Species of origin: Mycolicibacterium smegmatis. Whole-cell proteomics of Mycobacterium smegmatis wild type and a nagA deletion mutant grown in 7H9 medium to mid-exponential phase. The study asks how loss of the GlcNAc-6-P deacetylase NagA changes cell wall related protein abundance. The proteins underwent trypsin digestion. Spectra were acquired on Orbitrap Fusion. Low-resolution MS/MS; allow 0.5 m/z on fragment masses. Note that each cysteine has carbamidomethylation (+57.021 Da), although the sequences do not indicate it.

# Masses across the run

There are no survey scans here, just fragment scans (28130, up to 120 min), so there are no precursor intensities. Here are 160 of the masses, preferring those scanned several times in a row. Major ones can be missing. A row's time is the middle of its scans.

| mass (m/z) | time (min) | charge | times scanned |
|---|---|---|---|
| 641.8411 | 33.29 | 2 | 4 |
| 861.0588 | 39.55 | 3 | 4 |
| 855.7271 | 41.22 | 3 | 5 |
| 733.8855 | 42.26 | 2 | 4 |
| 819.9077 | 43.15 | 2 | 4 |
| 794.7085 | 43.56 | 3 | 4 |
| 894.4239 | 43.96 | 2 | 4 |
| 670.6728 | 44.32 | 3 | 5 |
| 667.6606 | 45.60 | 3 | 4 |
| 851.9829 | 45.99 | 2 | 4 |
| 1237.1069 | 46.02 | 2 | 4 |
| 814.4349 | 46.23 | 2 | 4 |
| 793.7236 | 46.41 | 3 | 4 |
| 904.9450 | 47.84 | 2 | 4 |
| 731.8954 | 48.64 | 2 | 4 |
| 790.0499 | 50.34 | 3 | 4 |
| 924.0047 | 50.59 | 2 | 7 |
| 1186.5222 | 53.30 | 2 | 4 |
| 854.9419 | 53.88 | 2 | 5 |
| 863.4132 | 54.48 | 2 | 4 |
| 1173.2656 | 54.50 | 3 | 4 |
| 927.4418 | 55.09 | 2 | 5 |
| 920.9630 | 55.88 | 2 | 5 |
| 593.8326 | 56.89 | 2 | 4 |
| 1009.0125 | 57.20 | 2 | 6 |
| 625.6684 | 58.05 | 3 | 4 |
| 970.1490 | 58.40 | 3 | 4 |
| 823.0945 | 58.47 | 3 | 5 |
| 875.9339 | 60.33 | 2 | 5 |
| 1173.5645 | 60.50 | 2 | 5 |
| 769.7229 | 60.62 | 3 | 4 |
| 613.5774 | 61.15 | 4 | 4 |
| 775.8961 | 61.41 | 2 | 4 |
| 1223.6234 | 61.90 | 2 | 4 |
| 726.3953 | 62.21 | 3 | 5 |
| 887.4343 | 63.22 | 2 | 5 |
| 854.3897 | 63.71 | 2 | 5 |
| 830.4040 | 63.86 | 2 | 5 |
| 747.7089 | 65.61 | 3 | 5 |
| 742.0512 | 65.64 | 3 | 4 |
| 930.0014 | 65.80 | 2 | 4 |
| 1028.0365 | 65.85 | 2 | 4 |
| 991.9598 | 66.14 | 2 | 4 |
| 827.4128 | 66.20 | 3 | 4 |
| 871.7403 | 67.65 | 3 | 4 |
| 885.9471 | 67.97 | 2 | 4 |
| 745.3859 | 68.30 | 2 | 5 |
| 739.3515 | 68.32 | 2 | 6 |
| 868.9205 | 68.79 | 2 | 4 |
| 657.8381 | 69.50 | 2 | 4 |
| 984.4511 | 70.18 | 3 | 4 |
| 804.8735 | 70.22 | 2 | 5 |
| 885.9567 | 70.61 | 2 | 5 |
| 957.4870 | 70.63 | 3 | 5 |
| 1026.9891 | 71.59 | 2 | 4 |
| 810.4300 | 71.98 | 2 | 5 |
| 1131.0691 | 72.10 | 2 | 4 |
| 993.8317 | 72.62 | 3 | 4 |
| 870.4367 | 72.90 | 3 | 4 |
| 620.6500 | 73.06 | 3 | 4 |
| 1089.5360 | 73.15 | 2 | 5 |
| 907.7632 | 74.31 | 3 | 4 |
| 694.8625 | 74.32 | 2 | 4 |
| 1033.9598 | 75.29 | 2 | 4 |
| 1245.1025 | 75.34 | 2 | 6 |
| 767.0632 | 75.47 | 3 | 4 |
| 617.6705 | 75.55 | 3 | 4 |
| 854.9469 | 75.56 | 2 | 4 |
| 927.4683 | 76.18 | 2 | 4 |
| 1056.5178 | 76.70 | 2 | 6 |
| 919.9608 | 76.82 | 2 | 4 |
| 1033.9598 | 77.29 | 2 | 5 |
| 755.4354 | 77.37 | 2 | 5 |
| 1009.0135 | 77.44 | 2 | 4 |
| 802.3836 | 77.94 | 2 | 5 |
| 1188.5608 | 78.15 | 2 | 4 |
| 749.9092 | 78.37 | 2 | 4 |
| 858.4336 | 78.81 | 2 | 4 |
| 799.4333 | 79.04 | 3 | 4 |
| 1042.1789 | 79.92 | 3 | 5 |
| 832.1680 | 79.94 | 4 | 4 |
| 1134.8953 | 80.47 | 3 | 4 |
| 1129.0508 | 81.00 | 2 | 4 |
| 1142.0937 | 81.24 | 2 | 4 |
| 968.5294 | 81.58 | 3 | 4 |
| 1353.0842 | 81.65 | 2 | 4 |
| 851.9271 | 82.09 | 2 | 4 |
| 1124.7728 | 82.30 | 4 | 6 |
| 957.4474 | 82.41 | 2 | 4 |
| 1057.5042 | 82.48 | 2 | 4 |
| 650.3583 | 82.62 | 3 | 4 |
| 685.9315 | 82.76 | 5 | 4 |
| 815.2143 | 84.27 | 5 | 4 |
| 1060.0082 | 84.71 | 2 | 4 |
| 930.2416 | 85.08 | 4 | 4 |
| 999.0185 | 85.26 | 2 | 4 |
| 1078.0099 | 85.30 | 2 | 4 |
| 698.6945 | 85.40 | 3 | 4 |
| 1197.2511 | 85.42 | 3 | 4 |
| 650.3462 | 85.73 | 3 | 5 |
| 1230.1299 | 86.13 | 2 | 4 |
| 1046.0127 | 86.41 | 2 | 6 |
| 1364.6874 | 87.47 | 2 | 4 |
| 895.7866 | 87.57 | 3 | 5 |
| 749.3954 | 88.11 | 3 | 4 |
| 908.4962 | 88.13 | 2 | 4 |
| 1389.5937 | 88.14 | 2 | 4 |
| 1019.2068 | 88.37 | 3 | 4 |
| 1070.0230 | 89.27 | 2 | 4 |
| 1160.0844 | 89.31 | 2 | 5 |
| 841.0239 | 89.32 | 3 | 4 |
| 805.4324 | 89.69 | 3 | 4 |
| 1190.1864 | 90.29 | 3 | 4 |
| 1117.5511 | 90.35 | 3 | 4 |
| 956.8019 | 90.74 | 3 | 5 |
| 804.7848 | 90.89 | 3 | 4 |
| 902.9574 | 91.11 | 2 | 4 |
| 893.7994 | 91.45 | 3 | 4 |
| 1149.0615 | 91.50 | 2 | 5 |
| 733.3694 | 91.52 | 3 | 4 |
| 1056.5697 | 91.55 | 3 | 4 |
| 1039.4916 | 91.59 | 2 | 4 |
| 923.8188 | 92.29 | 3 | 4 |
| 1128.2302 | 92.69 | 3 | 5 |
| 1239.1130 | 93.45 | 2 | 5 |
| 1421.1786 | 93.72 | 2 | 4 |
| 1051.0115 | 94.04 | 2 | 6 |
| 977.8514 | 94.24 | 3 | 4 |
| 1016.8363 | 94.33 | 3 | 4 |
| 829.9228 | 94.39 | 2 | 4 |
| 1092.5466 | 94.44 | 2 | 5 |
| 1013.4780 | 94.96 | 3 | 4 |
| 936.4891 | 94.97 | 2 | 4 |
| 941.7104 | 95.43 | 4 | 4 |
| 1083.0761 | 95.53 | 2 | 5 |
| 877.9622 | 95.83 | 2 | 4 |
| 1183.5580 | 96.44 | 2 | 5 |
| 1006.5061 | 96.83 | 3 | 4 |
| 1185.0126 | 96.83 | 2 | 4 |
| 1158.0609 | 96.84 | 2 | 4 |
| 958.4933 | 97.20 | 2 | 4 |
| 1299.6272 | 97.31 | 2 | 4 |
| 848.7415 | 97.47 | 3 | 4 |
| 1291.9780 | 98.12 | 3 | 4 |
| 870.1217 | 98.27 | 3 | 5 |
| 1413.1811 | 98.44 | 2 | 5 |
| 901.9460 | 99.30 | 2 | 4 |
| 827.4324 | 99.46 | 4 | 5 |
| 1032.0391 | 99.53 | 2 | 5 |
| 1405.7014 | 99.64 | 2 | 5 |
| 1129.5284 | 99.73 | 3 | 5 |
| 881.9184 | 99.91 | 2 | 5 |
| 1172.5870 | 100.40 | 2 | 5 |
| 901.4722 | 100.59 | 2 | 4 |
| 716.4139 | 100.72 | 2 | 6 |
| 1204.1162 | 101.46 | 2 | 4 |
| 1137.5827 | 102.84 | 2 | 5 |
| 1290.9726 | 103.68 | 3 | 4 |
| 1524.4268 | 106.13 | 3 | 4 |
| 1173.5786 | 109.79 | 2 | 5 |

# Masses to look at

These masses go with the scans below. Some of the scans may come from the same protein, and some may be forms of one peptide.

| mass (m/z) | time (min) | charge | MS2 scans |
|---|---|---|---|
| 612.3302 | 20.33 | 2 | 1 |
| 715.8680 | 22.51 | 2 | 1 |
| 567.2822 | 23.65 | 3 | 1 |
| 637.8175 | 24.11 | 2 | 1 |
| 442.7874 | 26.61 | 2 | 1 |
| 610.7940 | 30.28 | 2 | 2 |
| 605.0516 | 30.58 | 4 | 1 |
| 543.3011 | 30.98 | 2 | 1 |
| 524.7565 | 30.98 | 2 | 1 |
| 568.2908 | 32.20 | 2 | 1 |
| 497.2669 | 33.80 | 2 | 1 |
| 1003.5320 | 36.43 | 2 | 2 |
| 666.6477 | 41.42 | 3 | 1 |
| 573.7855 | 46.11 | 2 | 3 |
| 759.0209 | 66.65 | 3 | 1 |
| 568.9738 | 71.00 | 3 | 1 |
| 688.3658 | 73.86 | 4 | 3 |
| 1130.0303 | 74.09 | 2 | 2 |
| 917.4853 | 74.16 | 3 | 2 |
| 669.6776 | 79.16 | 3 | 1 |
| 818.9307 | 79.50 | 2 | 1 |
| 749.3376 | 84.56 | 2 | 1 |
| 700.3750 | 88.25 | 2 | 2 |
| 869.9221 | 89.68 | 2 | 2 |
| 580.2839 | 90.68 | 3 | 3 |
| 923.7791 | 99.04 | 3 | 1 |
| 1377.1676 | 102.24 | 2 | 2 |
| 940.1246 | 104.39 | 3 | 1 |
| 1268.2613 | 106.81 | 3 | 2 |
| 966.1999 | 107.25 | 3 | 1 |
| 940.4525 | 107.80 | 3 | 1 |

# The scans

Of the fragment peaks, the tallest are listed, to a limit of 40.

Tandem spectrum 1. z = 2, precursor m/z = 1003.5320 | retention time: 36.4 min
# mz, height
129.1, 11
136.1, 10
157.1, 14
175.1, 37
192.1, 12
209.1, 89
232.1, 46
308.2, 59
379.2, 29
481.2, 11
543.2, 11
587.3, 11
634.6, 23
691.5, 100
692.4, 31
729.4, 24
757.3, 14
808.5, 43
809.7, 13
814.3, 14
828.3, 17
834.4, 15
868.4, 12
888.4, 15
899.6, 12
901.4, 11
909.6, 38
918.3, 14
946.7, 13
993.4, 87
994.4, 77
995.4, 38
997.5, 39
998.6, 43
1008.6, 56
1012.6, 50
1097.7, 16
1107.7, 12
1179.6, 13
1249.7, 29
Call: AHVATGGYAAVVTPGIGTAHR, 0.99
From: Transcription-repair-coupling factor (mfd, A0R3C5)
Assigned peaks:
b2+	209.1
b3+	308.2
y10+	1008.6
y8+	808.5
b11+	998.6
y9+	909.6
y1+	175.1
b4+	379.2
y13+	1249.7
a8+	729.4
b12+	1097.7
y1-H2O+	157.1
y17++	814.3
b8+	757.3
y8+ 13C	809.7
y11+	1107.7
b2-NH3+	192.1
b10+ or y19++	899.6
Y immonium	136.1

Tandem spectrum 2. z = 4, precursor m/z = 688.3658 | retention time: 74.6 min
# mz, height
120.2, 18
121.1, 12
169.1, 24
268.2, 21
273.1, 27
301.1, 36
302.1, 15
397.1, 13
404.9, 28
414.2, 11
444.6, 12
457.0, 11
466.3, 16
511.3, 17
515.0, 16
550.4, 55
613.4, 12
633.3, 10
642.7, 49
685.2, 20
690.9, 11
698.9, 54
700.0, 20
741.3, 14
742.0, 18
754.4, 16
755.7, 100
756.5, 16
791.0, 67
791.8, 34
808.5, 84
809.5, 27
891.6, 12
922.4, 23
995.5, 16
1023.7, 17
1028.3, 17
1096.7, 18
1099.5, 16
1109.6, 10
Call: HYIGGILHHAPSLLAFTNPTVNSYK, 0.99
From: Glutamine synthetase (glnA, A0R079)
Assigned peaks:
b14++	755.7
y7+	808.5
b15++	791.0
b10++	550.4
b13++	698.9
b12++	642.7
b2+	301.1
y7++	404.9
a2+	273.1
y7+ 13C	809.5
y8+	922.4
F immonium	120.2
y4+	511.3
b10+	1099.5
b7+	754.4
b13+++	466.3
b9++	515.0
y3+	397.1
b8+	891.6
a6+	613.4
b3+	414.2
b12-H2O++	633.3

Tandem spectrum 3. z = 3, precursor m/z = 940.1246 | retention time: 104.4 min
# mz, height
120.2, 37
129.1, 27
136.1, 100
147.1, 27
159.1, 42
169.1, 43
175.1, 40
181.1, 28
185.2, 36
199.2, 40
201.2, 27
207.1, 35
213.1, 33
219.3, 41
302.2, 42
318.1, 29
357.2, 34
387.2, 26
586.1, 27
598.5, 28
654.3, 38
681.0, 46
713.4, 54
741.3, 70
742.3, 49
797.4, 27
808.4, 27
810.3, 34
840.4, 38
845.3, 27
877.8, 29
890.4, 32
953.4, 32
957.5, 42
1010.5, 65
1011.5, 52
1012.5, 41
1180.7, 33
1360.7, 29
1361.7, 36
Call: VFAMHNGQAYQFPM[Oxidation]GLGLVSQFFGR, 0.75 / VFAM[Oxidation]HNGQAYQFPMGLGLVSQFFGR, 0.15
From: UDP-galactopyranose mutase (glf, I7GAR6)
Assigned peaks, assuming the first:
Y immonium	136.1
y6+	741.3
y9+	1010.5
y13++	713.4
y9+ 13C	1011.5
a2+	219.3
y1+	175.1
y7+	840.4
y5+	654.3
F immonium	120.2
y11+	1180.7
y8+	953.4
b3+	318.1
b5+	586.1

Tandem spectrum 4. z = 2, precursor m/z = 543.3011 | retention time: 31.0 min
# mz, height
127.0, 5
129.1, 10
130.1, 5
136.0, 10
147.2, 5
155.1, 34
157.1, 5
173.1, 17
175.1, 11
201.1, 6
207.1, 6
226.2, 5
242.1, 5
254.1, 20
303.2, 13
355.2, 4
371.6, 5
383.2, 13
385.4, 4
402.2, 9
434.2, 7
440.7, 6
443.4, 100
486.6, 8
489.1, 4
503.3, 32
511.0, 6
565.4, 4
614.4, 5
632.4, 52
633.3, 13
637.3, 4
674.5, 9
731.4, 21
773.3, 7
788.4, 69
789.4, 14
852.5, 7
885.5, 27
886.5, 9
Call: LSPGVETVGAR, 0.99
From: Transcription-repair-coupling factor (mfd, A0R3C5)
Assigned peaks:
y9++	443.4
y8+	788.4
y6+	632.4
y5+	503.3
y9+	885.5
y7+	731.4
a2+	173.1
y8+ 13C	789.4
y6+ 13C	633.3
y3+	303.2
y1+	175.1
y4+	402.2
y9+ 13C	886.5
y10++	486.6
y9-H2O++	434.2
b2+	201.1
y6-H2O+	614.4
y1-H2O+	157.1
b4+	355.2
b6-H2O+	565.4

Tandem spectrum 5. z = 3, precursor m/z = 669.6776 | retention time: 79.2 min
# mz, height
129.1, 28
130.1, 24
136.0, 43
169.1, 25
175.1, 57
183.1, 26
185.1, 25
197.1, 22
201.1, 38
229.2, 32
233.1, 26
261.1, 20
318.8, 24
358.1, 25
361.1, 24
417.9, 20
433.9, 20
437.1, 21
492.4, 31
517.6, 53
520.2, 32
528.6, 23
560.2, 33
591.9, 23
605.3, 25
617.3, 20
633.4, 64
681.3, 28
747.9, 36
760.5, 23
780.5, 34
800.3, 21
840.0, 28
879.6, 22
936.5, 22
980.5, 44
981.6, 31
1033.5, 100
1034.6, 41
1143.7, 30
Call: IDLPVDAHLPPEYIGSDR, 0.90
From: Transcription-repair-coupling factor (mfd, A0R3C5)
Assigned peaks:
y9+	1033.5
y1+	175.1
y9++	517.6
Y immonium	136.0
y9+ 13C	1034.6
a2+	201.1
b2+	229.2
b5-H2O+	520.2
y8+	936.5

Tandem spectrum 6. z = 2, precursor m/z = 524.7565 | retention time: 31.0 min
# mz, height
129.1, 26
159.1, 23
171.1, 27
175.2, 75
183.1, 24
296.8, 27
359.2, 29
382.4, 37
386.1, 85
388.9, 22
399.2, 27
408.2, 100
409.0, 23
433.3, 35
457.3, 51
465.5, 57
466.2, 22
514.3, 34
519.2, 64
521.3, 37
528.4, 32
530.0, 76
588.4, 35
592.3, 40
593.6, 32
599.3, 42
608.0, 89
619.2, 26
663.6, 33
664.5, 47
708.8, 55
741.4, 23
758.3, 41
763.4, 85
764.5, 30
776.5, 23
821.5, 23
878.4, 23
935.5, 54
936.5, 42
Call: LGGSDWANTK, 0.90
From: Transcription-repair-coupling factor (mfd, A0R3C5)
Assigned peaks:
y9+	935.5
y4+	433.3
b2+	171.1
y1-H2O+	129.1
y5+	619.2
W immonium	159.1
y7+	821.5
y8+	878.4

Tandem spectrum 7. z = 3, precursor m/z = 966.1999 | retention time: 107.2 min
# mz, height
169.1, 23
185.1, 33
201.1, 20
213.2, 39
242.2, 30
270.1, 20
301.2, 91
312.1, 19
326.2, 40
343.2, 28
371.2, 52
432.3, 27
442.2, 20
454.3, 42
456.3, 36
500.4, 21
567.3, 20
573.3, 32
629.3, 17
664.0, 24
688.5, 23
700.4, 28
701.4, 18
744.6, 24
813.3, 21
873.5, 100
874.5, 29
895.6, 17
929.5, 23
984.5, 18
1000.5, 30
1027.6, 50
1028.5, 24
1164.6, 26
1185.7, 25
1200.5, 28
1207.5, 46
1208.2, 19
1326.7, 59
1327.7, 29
Call: LAEGIPVDGMEALLPLLHPIEPTTLTR, 0.90
From: Transcription-repair-coupling factor (mfd, A0R3C5)
Assigned peaks:
b4+	371.2
y9+	1027.6
y22++	1207.5
b2+	185.1
y5-H2O+	573.3
a4+	343.2
y10+	1164.6
y9+ 13C	1028.5
y13++	744.6
y6+	688.5
b19++	984.5

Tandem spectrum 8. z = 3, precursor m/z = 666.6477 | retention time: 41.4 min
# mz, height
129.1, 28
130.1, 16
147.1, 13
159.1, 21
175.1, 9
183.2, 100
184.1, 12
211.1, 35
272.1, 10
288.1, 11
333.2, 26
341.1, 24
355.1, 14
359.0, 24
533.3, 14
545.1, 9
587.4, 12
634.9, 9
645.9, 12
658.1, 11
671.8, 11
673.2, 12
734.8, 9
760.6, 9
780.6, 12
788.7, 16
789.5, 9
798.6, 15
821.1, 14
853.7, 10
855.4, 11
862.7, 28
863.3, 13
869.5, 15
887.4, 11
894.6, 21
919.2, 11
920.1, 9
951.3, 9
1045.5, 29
Call: PLFGDNGSGM[Oxidation]HAHQSLWK, 0.98
From: Glutamine synthetase (glnA, A0R079)
Assigned peaks:
a2+	183.2
b2+	211.1
y1-H2O+	129.1
y2+	333.2
y16++	894.6
W immonium	159.1
y6+	798.6
y7+	869.5
y15++	821.1
y4+	533.3
y1+	147.1
y17++	951.3
y13++	734.8

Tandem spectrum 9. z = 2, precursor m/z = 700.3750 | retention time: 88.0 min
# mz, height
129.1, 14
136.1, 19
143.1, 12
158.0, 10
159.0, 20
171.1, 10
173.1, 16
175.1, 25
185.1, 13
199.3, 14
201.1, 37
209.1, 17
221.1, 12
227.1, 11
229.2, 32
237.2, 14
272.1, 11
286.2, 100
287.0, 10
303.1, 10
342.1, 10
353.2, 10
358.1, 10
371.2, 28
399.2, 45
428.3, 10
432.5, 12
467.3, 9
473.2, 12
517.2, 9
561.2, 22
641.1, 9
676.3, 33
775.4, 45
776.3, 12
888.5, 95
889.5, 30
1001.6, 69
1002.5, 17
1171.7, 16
Call: DLGLIIVDEEQR, 0.99
From: Transcription-repair-coupling factor (mfd, A0R3C5)
Assigned peaks:
b3+	286.2
y7+	888.5
y8+	1001.6
b4+	399.2
y6+	775.4
a2+	201.1
y5+	676.3
b2+	229.2
y7+ 13C	889.5
y1+	175.1
y4+	561.2
y8+ 13C	1002.5
y10+	1171.7
y6+ 13C	776.3
y2+	303.1

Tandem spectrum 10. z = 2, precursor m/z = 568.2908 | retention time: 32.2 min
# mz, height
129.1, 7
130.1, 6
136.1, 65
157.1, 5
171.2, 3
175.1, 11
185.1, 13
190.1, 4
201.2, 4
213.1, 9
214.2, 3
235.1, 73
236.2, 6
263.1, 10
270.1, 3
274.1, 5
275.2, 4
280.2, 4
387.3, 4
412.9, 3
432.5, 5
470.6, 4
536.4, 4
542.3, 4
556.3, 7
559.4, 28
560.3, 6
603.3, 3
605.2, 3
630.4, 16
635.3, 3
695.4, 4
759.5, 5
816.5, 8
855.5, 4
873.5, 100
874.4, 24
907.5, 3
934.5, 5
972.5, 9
Call: YVGGEAPSLSR, 0.99
From: Transcription-repair-coupling factor (mfd, A0R3C5)
Assigned peaks:
y9+	873.5
a2+	235.1
y6+	630.4
y1+	175.1
b2+	263.1
y10+	972.5
y8+	816.5
y1-H2O+	157.1
y7+	759.5
y5++	280.2
y9-H2O+	855.5
y5-NH3+	542.3

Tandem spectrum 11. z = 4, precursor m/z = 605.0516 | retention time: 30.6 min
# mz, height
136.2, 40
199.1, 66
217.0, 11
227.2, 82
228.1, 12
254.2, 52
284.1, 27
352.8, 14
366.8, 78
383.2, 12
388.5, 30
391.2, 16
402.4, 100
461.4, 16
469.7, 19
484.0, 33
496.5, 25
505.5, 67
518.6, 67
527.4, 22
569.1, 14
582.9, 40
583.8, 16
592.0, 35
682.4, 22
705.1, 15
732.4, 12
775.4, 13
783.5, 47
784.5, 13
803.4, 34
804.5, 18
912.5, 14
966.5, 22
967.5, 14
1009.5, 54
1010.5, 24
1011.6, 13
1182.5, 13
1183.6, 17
Call: RPHIGGNAYSEPEPETGIEVHK, 0.99
From: UDP-galactopyranose mutase (glf, I7GAR6)
Assigned peaks:
b8++	402.4
b7++	366.8
y9++	505.5
y9+	1009.5
b2+	254.2
y7+	783.5
Y immonium	136.2
b11-H2O++	582.9
b11++	592.0
b8+	803.4
b9++	484.0
y2+	284.1
y9+ 13C	1010.5
b10++	527.4
b9+	966.5
y6+	682.4
b8+ 13C	804.5
b3+	391.2
b13++	705.1
y8+	912.5
b9+ 13C	967.5
b11+	1182.5
a8+	775.4
y7+ 13C	784.5
b7+	732.4
y3+	383.2

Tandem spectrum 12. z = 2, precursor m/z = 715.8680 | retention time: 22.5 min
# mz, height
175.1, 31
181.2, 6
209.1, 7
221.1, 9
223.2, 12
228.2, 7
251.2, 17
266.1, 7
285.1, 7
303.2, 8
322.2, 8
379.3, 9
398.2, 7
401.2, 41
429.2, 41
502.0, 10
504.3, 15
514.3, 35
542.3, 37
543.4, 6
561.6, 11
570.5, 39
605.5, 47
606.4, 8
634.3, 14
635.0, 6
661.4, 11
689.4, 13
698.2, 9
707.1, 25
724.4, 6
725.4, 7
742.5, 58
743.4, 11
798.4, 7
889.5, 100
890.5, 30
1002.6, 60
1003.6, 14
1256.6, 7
Call: YGAHLFHTSNKR, 0.99
From: UDP-galactopyranose mutase (glf, I7GAR6)
Assigned peaks:
y7+	889.5
y8+	1002.6
y6+	742.5
y5+	605.5
b4+	429.2
a4+	401.2
y9++	570.5
b5+	542.3
a5+	514.3
y1+	175.1
y7+ 13C	890.5
p-H2O++	707.1
y4+	504.3
y11++	634.3
y8+ 13C	1003.6
b6+	689.4
a6+	661.4
y9-H2O++	561.6
y6+ 13C	743.4
y8++	502.0
b2+	221.1
y5+ 13C	606.4
y2+	303.2
y2-H2O+	285.1
b11+	1256.6
y6-NH3+	725.4
a7+	798.4
y6-H2O+	724.4
b5+ 13C	543.4

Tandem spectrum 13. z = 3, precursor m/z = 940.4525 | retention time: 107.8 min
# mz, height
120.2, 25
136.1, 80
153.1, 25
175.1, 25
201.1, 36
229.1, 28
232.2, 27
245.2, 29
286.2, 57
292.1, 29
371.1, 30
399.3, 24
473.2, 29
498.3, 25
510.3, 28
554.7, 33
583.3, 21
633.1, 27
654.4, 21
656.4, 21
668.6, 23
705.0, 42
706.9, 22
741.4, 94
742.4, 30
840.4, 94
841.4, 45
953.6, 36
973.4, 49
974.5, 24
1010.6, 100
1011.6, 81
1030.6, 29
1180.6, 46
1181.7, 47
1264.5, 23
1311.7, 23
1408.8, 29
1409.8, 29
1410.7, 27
Call: VFAM[Oxidation]HN[Deamidated]GQAYQFPMGLGLVSQFFGR, 0.75 / VFAM[Oxidation]HNGQ[Deamidated]AYQFPMGLGLVSQFFGR, 0.10
From: UDP-galactopyranose mutase (glf, I7GAR6)
Assigned peaks, assuming the first:
y9+	1010.6
y6+	741.4
y7+	840.4
y9+ 13C	1011.6
Y immonium	136.1
b9+	973.4
y11+	1180.6
y7+ 13C	841.4
y13++	705.0
y8+	953.6
y6++	371.1
y6+ 13C	742.4
y13+ 13C	1409.8
y13+	1408.8
b2-H2O+	229.1
b11++	633.1
y2+	232.2
y1+	175.1
F immonium	120.2
b9+ 13C	974.5
b11+	1264.5
y12+	1311.7
y5+	654.4
y12++	656.4

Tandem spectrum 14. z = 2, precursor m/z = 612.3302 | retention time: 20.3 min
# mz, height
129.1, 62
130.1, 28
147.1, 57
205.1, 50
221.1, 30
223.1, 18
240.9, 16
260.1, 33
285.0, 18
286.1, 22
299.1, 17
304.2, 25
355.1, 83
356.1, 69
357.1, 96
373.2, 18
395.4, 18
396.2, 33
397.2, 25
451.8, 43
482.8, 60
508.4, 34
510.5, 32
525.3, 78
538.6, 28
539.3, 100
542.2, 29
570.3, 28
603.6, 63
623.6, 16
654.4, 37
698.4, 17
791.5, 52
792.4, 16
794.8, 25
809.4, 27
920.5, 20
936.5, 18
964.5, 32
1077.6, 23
Call: FGVEHKEHIK, 0.99
From: Transcription-repair-coupling factor (mfd, A0R3C5)
Assigned peaks:
y9++ or b9++	539.3
p-H2O++	603.6
y1-H2O+	129.1
b8++	482.8
y1+	147.1
y6+	791.5
b2+	205.1
y5+	654.4
y6++	396.2
y2+	260.1
b8+	964.5
y8++	510.5
a5+	542.2
b5+	570.3
b7-H2O+	809.4
y3+	397.2
b3+	304.2
b9+	1077.6
b3-H2O+	286.1
y7+	920.5
a8+	936.5
b6+	698.4
y6+ 13C	792.4

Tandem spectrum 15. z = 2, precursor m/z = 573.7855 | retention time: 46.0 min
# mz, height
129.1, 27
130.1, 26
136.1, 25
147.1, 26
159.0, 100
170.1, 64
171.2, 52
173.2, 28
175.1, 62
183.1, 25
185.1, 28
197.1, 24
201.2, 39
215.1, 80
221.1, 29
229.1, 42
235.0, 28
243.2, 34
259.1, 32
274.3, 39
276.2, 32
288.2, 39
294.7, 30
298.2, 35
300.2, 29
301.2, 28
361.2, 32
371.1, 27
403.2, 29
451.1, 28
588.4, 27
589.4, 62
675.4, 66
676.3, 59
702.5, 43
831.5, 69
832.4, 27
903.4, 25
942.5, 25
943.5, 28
Call: EADELTAELR, 0.99
From: Transcription-repair-coupling factor (mfd, A0R3C5)
Assigned peaks:
y7+	831.5
y1+	175.1
y5+	589.4
y6+	702.5
y2+	288.2
b2+	201.2
b3-H2O+	298.2
a2+	173.2
y7+ 13C	832.4
b2-H2O+	183.1

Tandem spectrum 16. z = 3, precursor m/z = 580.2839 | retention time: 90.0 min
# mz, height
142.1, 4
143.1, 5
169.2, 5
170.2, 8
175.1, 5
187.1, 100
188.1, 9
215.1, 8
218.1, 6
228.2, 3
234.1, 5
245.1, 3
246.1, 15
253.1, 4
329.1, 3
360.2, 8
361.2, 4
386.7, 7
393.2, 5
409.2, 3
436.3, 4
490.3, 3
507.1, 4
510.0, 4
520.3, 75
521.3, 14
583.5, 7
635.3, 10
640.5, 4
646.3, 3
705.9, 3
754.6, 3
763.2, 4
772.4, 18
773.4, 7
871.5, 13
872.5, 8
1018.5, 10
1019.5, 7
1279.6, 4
Call: TLNMNFFVHDPFTR, 0.99
From: Glutamine synthetase (glnA, A0R079)
Assigned peaks:
a2+	187.1
y4+	520.3
y6+	772.4
y4+ 13C	521.3
y7+	871.5
y8+	1018.5
y5+	635.3
b2+	215.1
y7+ 13C	872.5
y6++	386.7
y8+ 13C	1019.5
y9++	583.5
y6+ 13C	773.4
y1+	175.1
y7++	436.3
y10++	640.5
y8++	510.0
y10+	1279.6
y11++	705.9
b3+	329.1

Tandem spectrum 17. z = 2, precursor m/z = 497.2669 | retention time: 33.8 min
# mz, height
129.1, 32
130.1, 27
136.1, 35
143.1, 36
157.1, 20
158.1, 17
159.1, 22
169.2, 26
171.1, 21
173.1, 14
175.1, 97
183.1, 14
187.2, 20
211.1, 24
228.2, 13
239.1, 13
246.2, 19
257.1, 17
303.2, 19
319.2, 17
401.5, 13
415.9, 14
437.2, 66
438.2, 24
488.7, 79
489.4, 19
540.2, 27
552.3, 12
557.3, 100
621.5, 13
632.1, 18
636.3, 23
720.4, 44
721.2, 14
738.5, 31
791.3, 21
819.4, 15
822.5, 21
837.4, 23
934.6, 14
Call: RVWDYVR, 0.99
From: UDP-galactopyranose mutase (glf, I7GAR6)
Assigned peaks:
b4+	557.3
y1+	175.1
p-H2O++	488.7
y3+	437.2
b5+	720.4
Y immonium	136.1
a1+	129.1
y5+	738.5
b4-NH3+	540.2
y3+ 13C	438.2
y6+	837.4
W immonium	159.1
y1-H2O+	157.1
y2-NH3+	257.1
b6+	819.4
b5+ 13C	721.2
b2-NH3+	239.1
a2+	228.2
y4+	552.3

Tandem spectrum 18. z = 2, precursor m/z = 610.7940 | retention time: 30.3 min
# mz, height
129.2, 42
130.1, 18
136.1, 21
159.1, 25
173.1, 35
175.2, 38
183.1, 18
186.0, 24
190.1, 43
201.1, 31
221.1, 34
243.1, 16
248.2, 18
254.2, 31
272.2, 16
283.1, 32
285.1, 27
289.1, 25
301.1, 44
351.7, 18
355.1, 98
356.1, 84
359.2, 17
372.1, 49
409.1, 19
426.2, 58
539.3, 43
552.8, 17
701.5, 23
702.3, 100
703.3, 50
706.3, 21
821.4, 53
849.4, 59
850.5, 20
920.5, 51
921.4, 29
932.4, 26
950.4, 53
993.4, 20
Call: DGQAFYIHNR, 0.99
From: Transcription-repair-coupling factor (mfd, A0R3C5)
Assigned peaks:
y5+	702.3
b4-NH3+	355.1
y6+	849.4
y3+	426.2
y7+	920.5
y5+ 13C	703.3
b4+	372.1
b3+	301.1
y4+	539.3
y1+	175.2
b2+	173.1
b3-H2O+	283.1
y7+ 13C	921.4
b8+	932.4
y2+	289.1
Y immonium	136.1
y6+ 13C	850.5
y3-NH3+	409.1
y5++	351.7
y2-NH3+	272.2

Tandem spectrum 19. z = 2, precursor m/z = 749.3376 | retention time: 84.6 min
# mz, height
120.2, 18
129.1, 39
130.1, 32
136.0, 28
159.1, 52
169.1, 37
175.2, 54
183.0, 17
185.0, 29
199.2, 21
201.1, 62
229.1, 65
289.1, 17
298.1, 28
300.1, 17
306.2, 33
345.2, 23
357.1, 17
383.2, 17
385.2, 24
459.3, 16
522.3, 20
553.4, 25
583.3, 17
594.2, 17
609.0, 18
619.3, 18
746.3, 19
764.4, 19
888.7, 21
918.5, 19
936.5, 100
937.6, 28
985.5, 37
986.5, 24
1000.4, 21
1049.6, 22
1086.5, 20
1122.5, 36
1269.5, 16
Call: VEFWGDEISEMR, 0.99
From: Transcription-repair-coupling factor (mfd, A0R3C5)
Assigned peaks:
y8+	936.5
b2+	229.1
a2+	201.1
y1+	175.2
W immonium	159.1
y9+	1122.5
y2+	306.2
y8+ 13C	937.6
y4+	522.3
y6+	764.4
y8-H2O+	918.5
F immonium	120.2
b5+	619.3
y10+	1269.5

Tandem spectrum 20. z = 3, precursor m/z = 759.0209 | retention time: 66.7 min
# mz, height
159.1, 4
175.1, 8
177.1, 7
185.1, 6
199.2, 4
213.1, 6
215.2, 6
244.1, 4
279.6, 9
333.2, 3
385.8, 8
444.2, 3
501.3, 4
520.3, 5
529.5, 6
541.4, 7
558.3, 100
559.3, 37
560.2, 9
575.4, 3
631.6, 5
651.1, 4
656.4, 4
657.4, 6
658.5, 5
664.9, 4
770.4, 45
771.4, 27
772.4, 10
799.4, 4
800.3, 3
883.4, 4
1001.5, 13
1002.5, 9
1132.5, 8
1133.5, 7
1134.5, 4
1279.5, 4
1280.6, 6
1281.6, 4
Call: GFQSIHESDMM[Oxidation]LLPDPNTAR, 0.80 / GFQSIHESDM[Oxidation]MLLPDPNTAR, 0.10
From: Glutamine synthetase (glnA, A0R079)
Assigned peaks, assuming the first:
y5+	558.3
y7+	770.4
y5+ 13C	559.3
b9+	1001.5
y5++	279.6
b9+ 13C	1002.5
y7++	385.8
y1+	175.1
b10+	1132.5
y5-NH3+	541.4
a2+	177.1
b7+	799.4
y6-NH3+	656.4
b11+	1279.5
b9++	501.3
y8+	883.4
b3+	333.2

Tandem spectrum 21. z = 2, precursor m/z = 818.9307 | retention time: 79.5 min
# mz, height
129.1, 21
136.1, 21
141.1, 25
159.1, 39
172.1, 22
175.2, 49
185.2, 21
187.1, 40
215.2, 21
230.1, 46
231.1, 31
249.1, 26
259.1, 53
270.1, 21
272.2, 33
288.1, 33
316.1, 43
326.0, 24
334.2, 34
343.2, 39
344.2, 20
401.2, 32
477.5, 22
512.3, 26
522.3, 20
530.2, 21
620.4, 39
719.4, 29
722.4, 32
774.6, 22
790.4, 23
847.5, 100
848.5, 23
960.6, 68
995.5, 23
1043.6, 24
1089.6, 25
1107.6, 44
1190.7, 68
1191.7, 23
Call: EFGITEIGAVSASTVR, 0.99
From: Transcription-repair-coupling factor (mfd, A0R3C5)
Assigned peaks:
y9+	847.5
y12+	1190.7
y10+	960.6
b2-H2O+	259.1
y1+	175.2
b3-H2O+	316.1
y6+	620.4
b3+	334.2
y7+	719.4
a2+	249.1
y11+	1089.6
b7+ or y8+	790.4
y9+ 13C	848.5
y12+ 13C	1191.7
b5-H2O+	530.2

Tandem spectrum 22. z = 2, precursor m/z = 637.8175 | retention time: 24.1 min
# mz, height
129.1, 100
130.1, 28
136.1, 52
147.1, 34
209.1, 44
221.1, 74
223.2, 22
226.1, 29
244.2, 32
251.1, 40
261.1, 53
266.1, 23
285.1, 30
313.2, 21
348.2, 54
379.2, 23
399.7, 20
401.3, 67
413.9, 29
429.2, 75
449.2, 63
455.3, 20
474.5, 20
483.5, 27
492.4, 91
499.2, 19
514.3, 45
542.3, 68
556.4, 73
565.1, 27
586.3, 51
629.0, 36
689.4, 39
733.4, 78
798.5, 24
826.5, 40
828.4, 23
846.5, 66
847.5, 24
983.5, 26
Against scan 12, this peptide measures about 156.10 Da lighter. The peaks in common include scan 12's b2+, b4+, b5+ and b6+. Shifted by that mass: that scan's y2+ to 147.1 (y1+ here), y4+ to 348.2 (y3+ here), y5+ to 449.2 (y4+ here), y6+ to 586.3 (y5+ here), y7+ to 733.4 (y6+ here).
Call: YGAHLFHTSNK, 0.99
From: UDP-galactopyranose mutase (glf, I7GAR6)
Assigned peaks:
y1-H2O+	129.1
y8++	492.4
y6+	733.4
b4+	429.2
b2+	221.1
y10++	556.4
b5+	542.3
y7+	846.5
y4+	449.2
y3+	348.2
y2+	261.1
y5+	586.3
b7+	826.5
b6+	689.4
p-H2O++	629.0
y1+	147.1
b7++	413.9
y8-H2O++	483.5
b10++	565.1
y8+	983.5
y7+ 13C	847.5
y7-H2O+	828.4

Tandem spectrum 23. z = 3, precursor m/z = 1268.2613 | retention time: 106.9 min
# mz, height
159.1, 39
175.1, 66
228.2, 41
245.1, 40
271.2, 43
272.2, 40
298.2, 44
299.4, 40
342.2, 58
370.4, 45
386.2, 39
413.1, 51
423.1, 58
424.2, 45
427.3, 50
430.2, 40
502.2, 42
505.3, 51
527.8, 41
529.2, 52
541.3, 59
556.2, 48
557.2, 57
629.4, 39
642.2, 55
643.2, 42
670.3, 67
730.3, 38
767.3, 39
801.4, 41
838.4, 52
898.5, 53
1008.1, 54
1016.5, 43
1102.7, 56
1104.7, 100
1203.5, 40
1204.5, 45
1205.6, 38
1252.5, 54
Call: FCDLPGVVQHFSIPASAFDESVFEDGLAFDGSSVR, 0.60
From: Glutamine synthetase (glnA, A0R079), if the peptide is right
Assigned peaks:
y1+	175.1
b3+	423.1
y12+	1252.5
y8+	838.4
y5+	505.3
b9+	1016.5
y7+	767.3

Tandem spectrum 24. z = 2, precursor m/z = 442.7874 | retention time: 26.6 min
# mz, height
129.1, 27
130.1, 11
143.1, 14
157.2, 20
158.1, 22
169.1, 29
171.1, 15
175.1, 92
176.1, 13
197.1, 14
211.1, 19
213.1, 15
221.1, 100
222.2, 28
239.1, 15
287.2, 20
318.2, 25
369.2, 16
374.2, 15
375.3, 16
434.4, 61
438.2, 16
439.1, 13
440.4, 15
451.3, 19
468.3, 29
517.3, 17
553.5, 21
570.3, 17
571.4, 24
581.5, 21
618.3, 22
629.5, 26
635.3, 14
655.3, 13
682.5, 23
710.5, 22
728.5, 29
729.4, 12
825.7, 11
Call: RVLVIER, 0.65 / RVLVLER, 0.30
From: UDP-galactopyranose mutase (glf, I7GAR6)
Assigned peaks, assuming the first:
y1+	175.1
y6+	728.5
b4+	468.3
a1+	129.1
y5+	629.5
a6+	682.5
b6+	710.5
b5+	581.5
y1-H2O+	157.2
y2-NH3+	287.2
b4-NH3+	451.3
b3+	369.2
a4+	440.4
b2-NH3+	239.1
y6+ 13C	729.4

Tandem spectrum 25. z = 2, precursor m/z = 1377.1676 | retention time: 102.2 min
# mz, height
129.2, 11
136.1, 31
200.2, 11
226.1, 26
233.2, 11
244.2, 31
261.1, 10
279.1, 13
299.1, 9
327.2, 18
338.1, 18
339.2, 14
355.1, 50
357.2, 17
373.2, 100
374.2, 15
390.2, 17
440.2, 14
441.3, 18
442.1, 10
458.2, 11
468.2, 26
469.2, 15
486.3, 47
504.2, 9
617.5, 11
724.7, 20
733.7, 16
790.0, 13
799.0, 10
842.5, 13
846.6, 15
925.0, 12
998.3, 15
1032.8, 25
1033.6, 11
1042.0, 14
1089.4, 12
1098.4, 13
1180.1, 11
Call: ENEIMPIQIRPHPYEFSLYYDV, 0.90
From: Glutamine synthetase (glnA, A0R079)
Assigned peaks:
b3+	373.2
b3-H2O+	355.1
b4+	486.3
Y immonium	136.1
b2+	244.2
b2-H2O+	226.1
b4-H2O+	468.2
b16++	998.3
b3+ 13C	374.2
b18++	1098.4
a4+	458.2
b5+	617.5
y2+	233.2

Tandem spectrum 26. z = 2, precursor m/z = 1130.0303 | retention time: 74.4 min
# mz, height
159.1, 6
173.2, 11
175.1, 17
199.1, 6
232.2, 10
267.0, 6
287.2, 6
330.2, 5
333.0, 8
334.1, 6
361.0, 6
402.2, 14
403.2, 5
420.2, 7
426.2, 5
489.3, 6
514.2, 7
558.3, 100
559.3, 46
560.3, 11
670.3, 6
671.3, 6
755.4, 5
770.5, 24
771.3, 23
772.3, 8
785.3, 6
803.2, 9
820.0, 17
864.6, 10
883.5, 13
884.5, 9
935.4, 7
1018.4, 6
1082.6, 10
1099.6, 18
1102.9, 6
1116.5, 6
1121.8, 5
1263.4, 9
Call: GFQSIHESDMMLLPDPNTAR, 0.90
From: Glutamine synthetase (glnA, A0R079)
Assigned peaks:
y5+	558.3
y5+ 13C	559.3
y7+	770.5
y1+	175.1
b4-H2O+	402.2
y8+	883.5
b11+	1263.4
y8+ 13C	884.5
b4+	420.2
b6+	670.3
y3-NH3+	330.2

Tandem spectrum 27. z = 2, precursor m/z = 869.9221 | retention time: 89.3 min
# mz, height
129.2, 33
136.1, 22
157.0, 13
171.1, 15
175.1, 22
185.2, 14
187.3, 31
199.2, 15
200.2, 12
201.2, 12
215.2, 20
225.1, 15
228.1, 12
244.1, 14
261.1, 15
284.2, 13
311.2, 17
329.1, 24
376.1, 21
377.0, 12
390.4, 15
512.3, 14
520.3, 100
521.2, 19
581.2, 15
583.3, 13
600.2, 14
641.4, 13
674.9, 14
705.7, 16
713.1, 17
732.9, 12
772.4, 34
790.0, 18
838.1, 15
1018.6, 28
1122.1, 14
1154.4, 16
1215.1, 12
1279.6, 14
The same neutral mass as scan 16, in a different charge state. Shared peaks include scan 16's b2+, b3+, y1+, y4+, y6+, y8+, y9++ and y10+.
Call: TLNMNFFVHDPFTR, 0.99
From: Glutamine synthetase (glnA, A0R079)
Assigned peaks:
y4+	520.3
y6+	772.4
a2+	187.3
y8+	1018.6
b3+	329.1
y1+	175.1
b2+	215.2
y4+ 13C	521.2
b3-H2O+	311.2
y10+	1279.6
y9++	583.3

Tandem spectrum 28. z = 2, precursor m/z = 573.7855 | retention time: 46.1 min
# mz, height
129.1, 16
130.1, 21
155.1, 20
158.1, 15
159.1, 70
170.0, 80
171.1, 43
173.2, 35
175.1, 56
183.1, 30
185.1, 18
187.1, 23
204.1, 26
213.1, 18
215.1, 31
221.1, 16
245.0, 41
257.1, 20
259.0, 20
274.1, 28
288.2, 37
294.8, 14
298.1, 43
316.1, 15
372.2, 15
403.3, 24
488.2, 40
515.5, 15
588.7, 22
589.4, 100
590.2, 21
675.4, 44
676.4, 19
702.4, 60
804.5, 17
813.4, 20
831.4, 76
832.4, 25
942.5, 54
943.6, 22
The same precursor as scan 15 and at about the same time. The peaks in common include that scan's y1+, y2+, y5+, y6+ and y7+.
Call: EADELTAELR, 0.99
From: Transcription-repair-coupling factor (mfd, A0R3C5)
Assigned peaks:
y5+	589.4
y7+	831.4
y6+	702.4
y1+	175.1
b3-H2O+	298.1
y4+	488.2
y2+	288.2
a2+	173.2
b2-H2O+	183.1
y7+ 13C	832.4
y5+ 13C	590.2
y7-H2O+	813.4
b3+	316.1
y1-NH3+	158.1

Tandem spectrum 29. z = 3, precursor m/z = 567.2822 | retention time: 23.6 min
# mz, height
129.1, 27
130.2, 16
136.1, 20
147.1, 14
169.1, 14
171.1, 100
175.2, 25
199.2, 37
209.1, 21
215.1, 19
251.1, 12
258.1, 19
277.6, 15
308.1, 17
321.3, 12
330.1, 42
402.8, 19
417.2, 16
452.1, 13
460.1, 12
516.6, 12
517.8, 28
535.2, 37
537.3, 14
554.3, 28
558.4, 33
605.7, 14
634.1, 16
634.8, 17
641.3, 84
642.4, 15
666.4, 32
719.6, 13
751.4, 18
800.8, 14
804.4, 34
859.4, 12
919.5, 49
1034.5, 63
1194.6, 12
Call: VVVAHGQM[Oxidation]NEETLEK, 0.90
From: Transcription-repair-coupling factor (mfd, A0R3C5)
Assigned peaks:
a2+	171.1
b2+	199.2
y11++	666.4
y1-H2O+	129.1
y2-H2O+	258.1
y13++	751.4
b11++	605.7
y1+	147.1
y14++	800.8
y10+	1194.6

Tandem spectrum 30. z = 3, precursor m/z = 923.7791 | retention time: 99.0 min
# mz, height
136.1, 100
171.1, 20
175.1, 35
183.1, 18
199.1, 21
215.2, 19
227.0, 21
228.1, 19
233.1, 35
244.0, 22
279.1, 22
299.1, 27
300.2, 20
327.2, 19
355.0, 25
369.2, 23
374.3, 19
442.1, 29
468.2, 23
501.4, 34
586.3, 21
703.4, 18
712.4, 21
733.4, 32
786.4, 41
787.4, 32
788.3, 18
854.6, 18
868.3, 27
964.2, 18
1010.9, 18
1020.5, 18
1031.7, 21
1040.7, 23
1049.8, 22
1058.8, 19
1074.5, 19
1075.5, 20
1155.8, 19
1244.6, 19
Call: ENEIM[Oxidation]PIQIRPHPYEFSLYYDV, 0.90
From: Glutamine synthetase (glnA, A0R079)
Assigned peaks:
Y immonium	136.1
b13++	786.4
y2+	233.1
b14++	868.3
b3-H2O+	355.0
b17-H2O++	1040.7
b4-H2O+	468.2
b17++	1049.8
b2+	244.0
b6-H2O+	712.4
b2-NH3+	227.0
y2-H2O+	215.2
y16++	1020.5
y15++	964.2

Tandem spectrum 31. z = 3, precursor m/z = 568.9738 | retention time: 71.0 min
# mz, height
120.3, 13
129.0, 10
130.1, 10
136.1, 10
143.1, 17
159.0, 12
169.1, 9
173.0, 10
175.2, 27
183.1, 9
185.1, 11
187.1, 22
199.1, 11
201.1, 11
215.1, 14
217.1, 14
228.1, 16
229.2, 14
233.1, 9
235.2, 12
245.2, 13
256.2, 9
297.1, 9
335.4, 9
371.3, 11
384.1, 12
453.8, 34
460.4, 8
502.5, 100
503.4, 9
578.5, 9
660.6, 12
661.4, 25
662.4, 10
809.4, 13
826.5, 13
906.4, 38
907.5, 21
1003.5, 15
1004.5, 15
Call: GGILDVFPPTAEHPVR, 0.90
From: Transcription-repair-coupling factor (mfd, A0R3C5)
Assigned peaks:
y9++	502.5
y8+	906.4
y8++	453.8
y1+	175.2
y8+ 13C	907.5
b3+	228.1
y9+	1003.5
y7+	809.4
y3+	371.3
y2-H2O+	256.2
y9+++	335.4

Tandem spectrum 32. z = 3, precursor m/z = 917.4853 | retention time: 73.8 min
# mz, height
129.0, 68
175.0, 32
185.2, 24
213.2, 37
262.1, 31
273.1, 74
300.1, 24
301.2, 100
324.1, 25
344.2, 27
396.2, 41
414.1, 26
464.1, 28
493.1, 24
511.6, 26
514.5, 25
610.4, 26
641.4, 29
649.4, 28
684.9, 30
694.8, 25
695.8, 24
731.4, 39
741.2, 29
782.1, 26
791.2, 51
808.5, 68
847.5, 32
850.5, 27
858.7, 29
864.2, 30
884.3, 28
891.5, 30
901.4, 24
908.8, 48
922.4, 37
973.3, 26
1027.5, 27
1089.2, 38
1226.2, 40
Same neutral mass as scan 2, at another charge. Shared peaks include that scan's b2+, b3+, b8+, b15++, y7+ and y8+.
Call: HYIGGILHHAPSLLAFTNPTVNSYK, 0.90
From: Glutamine synthetase (glnA, A0R079)
Assigned peaks:
b2+	301.2
a2+	273.1
y1-H2O+	129.0
y7+	808.5
b15++	791.2
b3-H2O+	396.2
y8+	922.4
b8+	891.5
b16++	864.2
b6+	641.4
b3+	414.1
b15-H2O++	782.1
y5+	610.4

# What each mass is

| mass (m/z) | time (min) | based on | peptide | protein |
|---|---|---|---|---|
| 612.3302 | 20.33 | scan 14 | FGVEHKEHIK | mfd |
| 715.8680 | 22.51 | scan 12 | YGAHLFHTSNKR | glf |
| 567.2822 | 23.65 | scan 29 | VVVAHGQM[Oxidation]NEETLEK | mfd |
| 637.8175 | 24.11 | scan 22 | YGAHLFHTSNK | glf |
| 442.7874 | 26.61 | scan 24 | RVLVIER (I or L uncertain) | glf |
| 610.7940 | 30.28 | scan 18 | DGQAFYIHNR | mfd |
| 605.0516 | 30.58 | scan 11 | RPHIGGNAYSEPEPETGIEVHK | glf |
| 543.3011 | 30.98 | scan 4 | LSPGVETVGAR | mfd |
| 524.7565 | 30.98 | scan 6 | LGGSDWANTK | mfd |
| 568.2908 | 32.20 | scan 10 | YVGGEAPSLSR | mfd |
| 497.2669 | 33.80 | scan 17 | RVWDYVR | glf |
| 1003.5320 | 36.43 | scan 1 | AHVATGGYAAVVTPGIGTAHR | mfd |
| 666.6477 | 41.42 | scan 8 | PLFGDNGSGM[Oxidation]HAHQSLWK | glnA |
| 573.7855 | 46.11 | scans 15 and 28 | EADELTAELR | mfd |
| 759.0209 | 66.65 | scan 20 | GFQSIHESDMM[Oxidation]LLPDPNTAR (site uncertain) | glnA |
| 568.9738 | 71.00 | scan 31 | GGILDVFPPTAEHPVR | mfd |
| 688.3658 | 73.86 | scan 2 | HYIGGILHHAPSLLAFTNPTVNSYK | glnA |
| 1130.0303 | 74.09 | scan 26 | GFQSIHESDMMLLPDPNTAR | glnA |
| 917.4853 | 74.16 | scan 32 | HYIGGILHHAPSLLAFTNPTVNSYK | glnA |
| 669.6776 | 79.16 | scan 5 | IDLPVDAHLPPEYIGSDR | mfd |
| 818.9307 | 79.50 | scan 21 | EFGITEIGAVSASTVR | mfd |
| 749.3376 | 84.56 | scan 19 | VEFWGDEISEMR | mfd |
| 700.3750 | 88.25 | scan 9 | DLGLIIVDEEQR | mfd |
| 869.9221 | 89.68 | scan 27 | TLNMNFFVHDPFTR | glnA |
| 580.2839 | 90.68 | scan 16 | TLNMNFFVHDPFTR | glnA |
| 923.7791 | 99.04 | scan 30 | ENEIM[Oxidation]PIQIRPHPYEFSLYYDV | glnA |
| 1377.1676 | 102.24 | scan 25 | ENEIMPIQIRPHPYEFSLYYDV | glnA |
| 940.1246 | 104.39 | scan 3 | VFAMHNGQAYQFPM[Oxidation]GLGLVSQFFGR (site uncertain) | glf |
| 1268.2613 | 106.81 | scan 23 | FCDLPGVVQHFSIPASAFDESVFEDGLAFDGSSVR (uncertain) | glnA, if the peptide is right |
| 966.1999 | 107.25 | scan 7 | LAEGIPVDGMEALLPLLHPIEPTTLTR | mfd |
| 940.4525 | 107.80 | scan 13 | VFAM[Oxidation]HN[Deamidated]GQAYQFPMGLGLVSQFFGR (site uncertain) | glf |

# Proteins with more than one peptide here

- Scans 1, 4, 5, 6, 7, 9, 10, 14, 15, 18, 19, 21, 28, 29 and 31: 14 peptides of Transcription-repair-coupling factor (mfd, A0R3C5). These scans cover residues 71-80, 101-111, 192-219, 280-306, 417-437, 576-596, 764-785, 851-860, 880-894, 1048-1065 and 1116-1131 of its 1215 residues.
- Scans 2, 8, 16, 20, 25, 26, 27, 30 and 32: 5 peptides of Glutamine synthetase (glnA, A0R079). These scans cover residues 60-79, 88-101, 266-283, 304-328 and 457-478 of its 478 residues. Scan 23 may belong here too.
- Scans 3, 11, 12, 13, 17, 22 and 24: 6 peptides of UDP-galactopyranose mutase (glf, I7GAR6). These scans cover residues 42-88 and 100-124 of its 412 residues.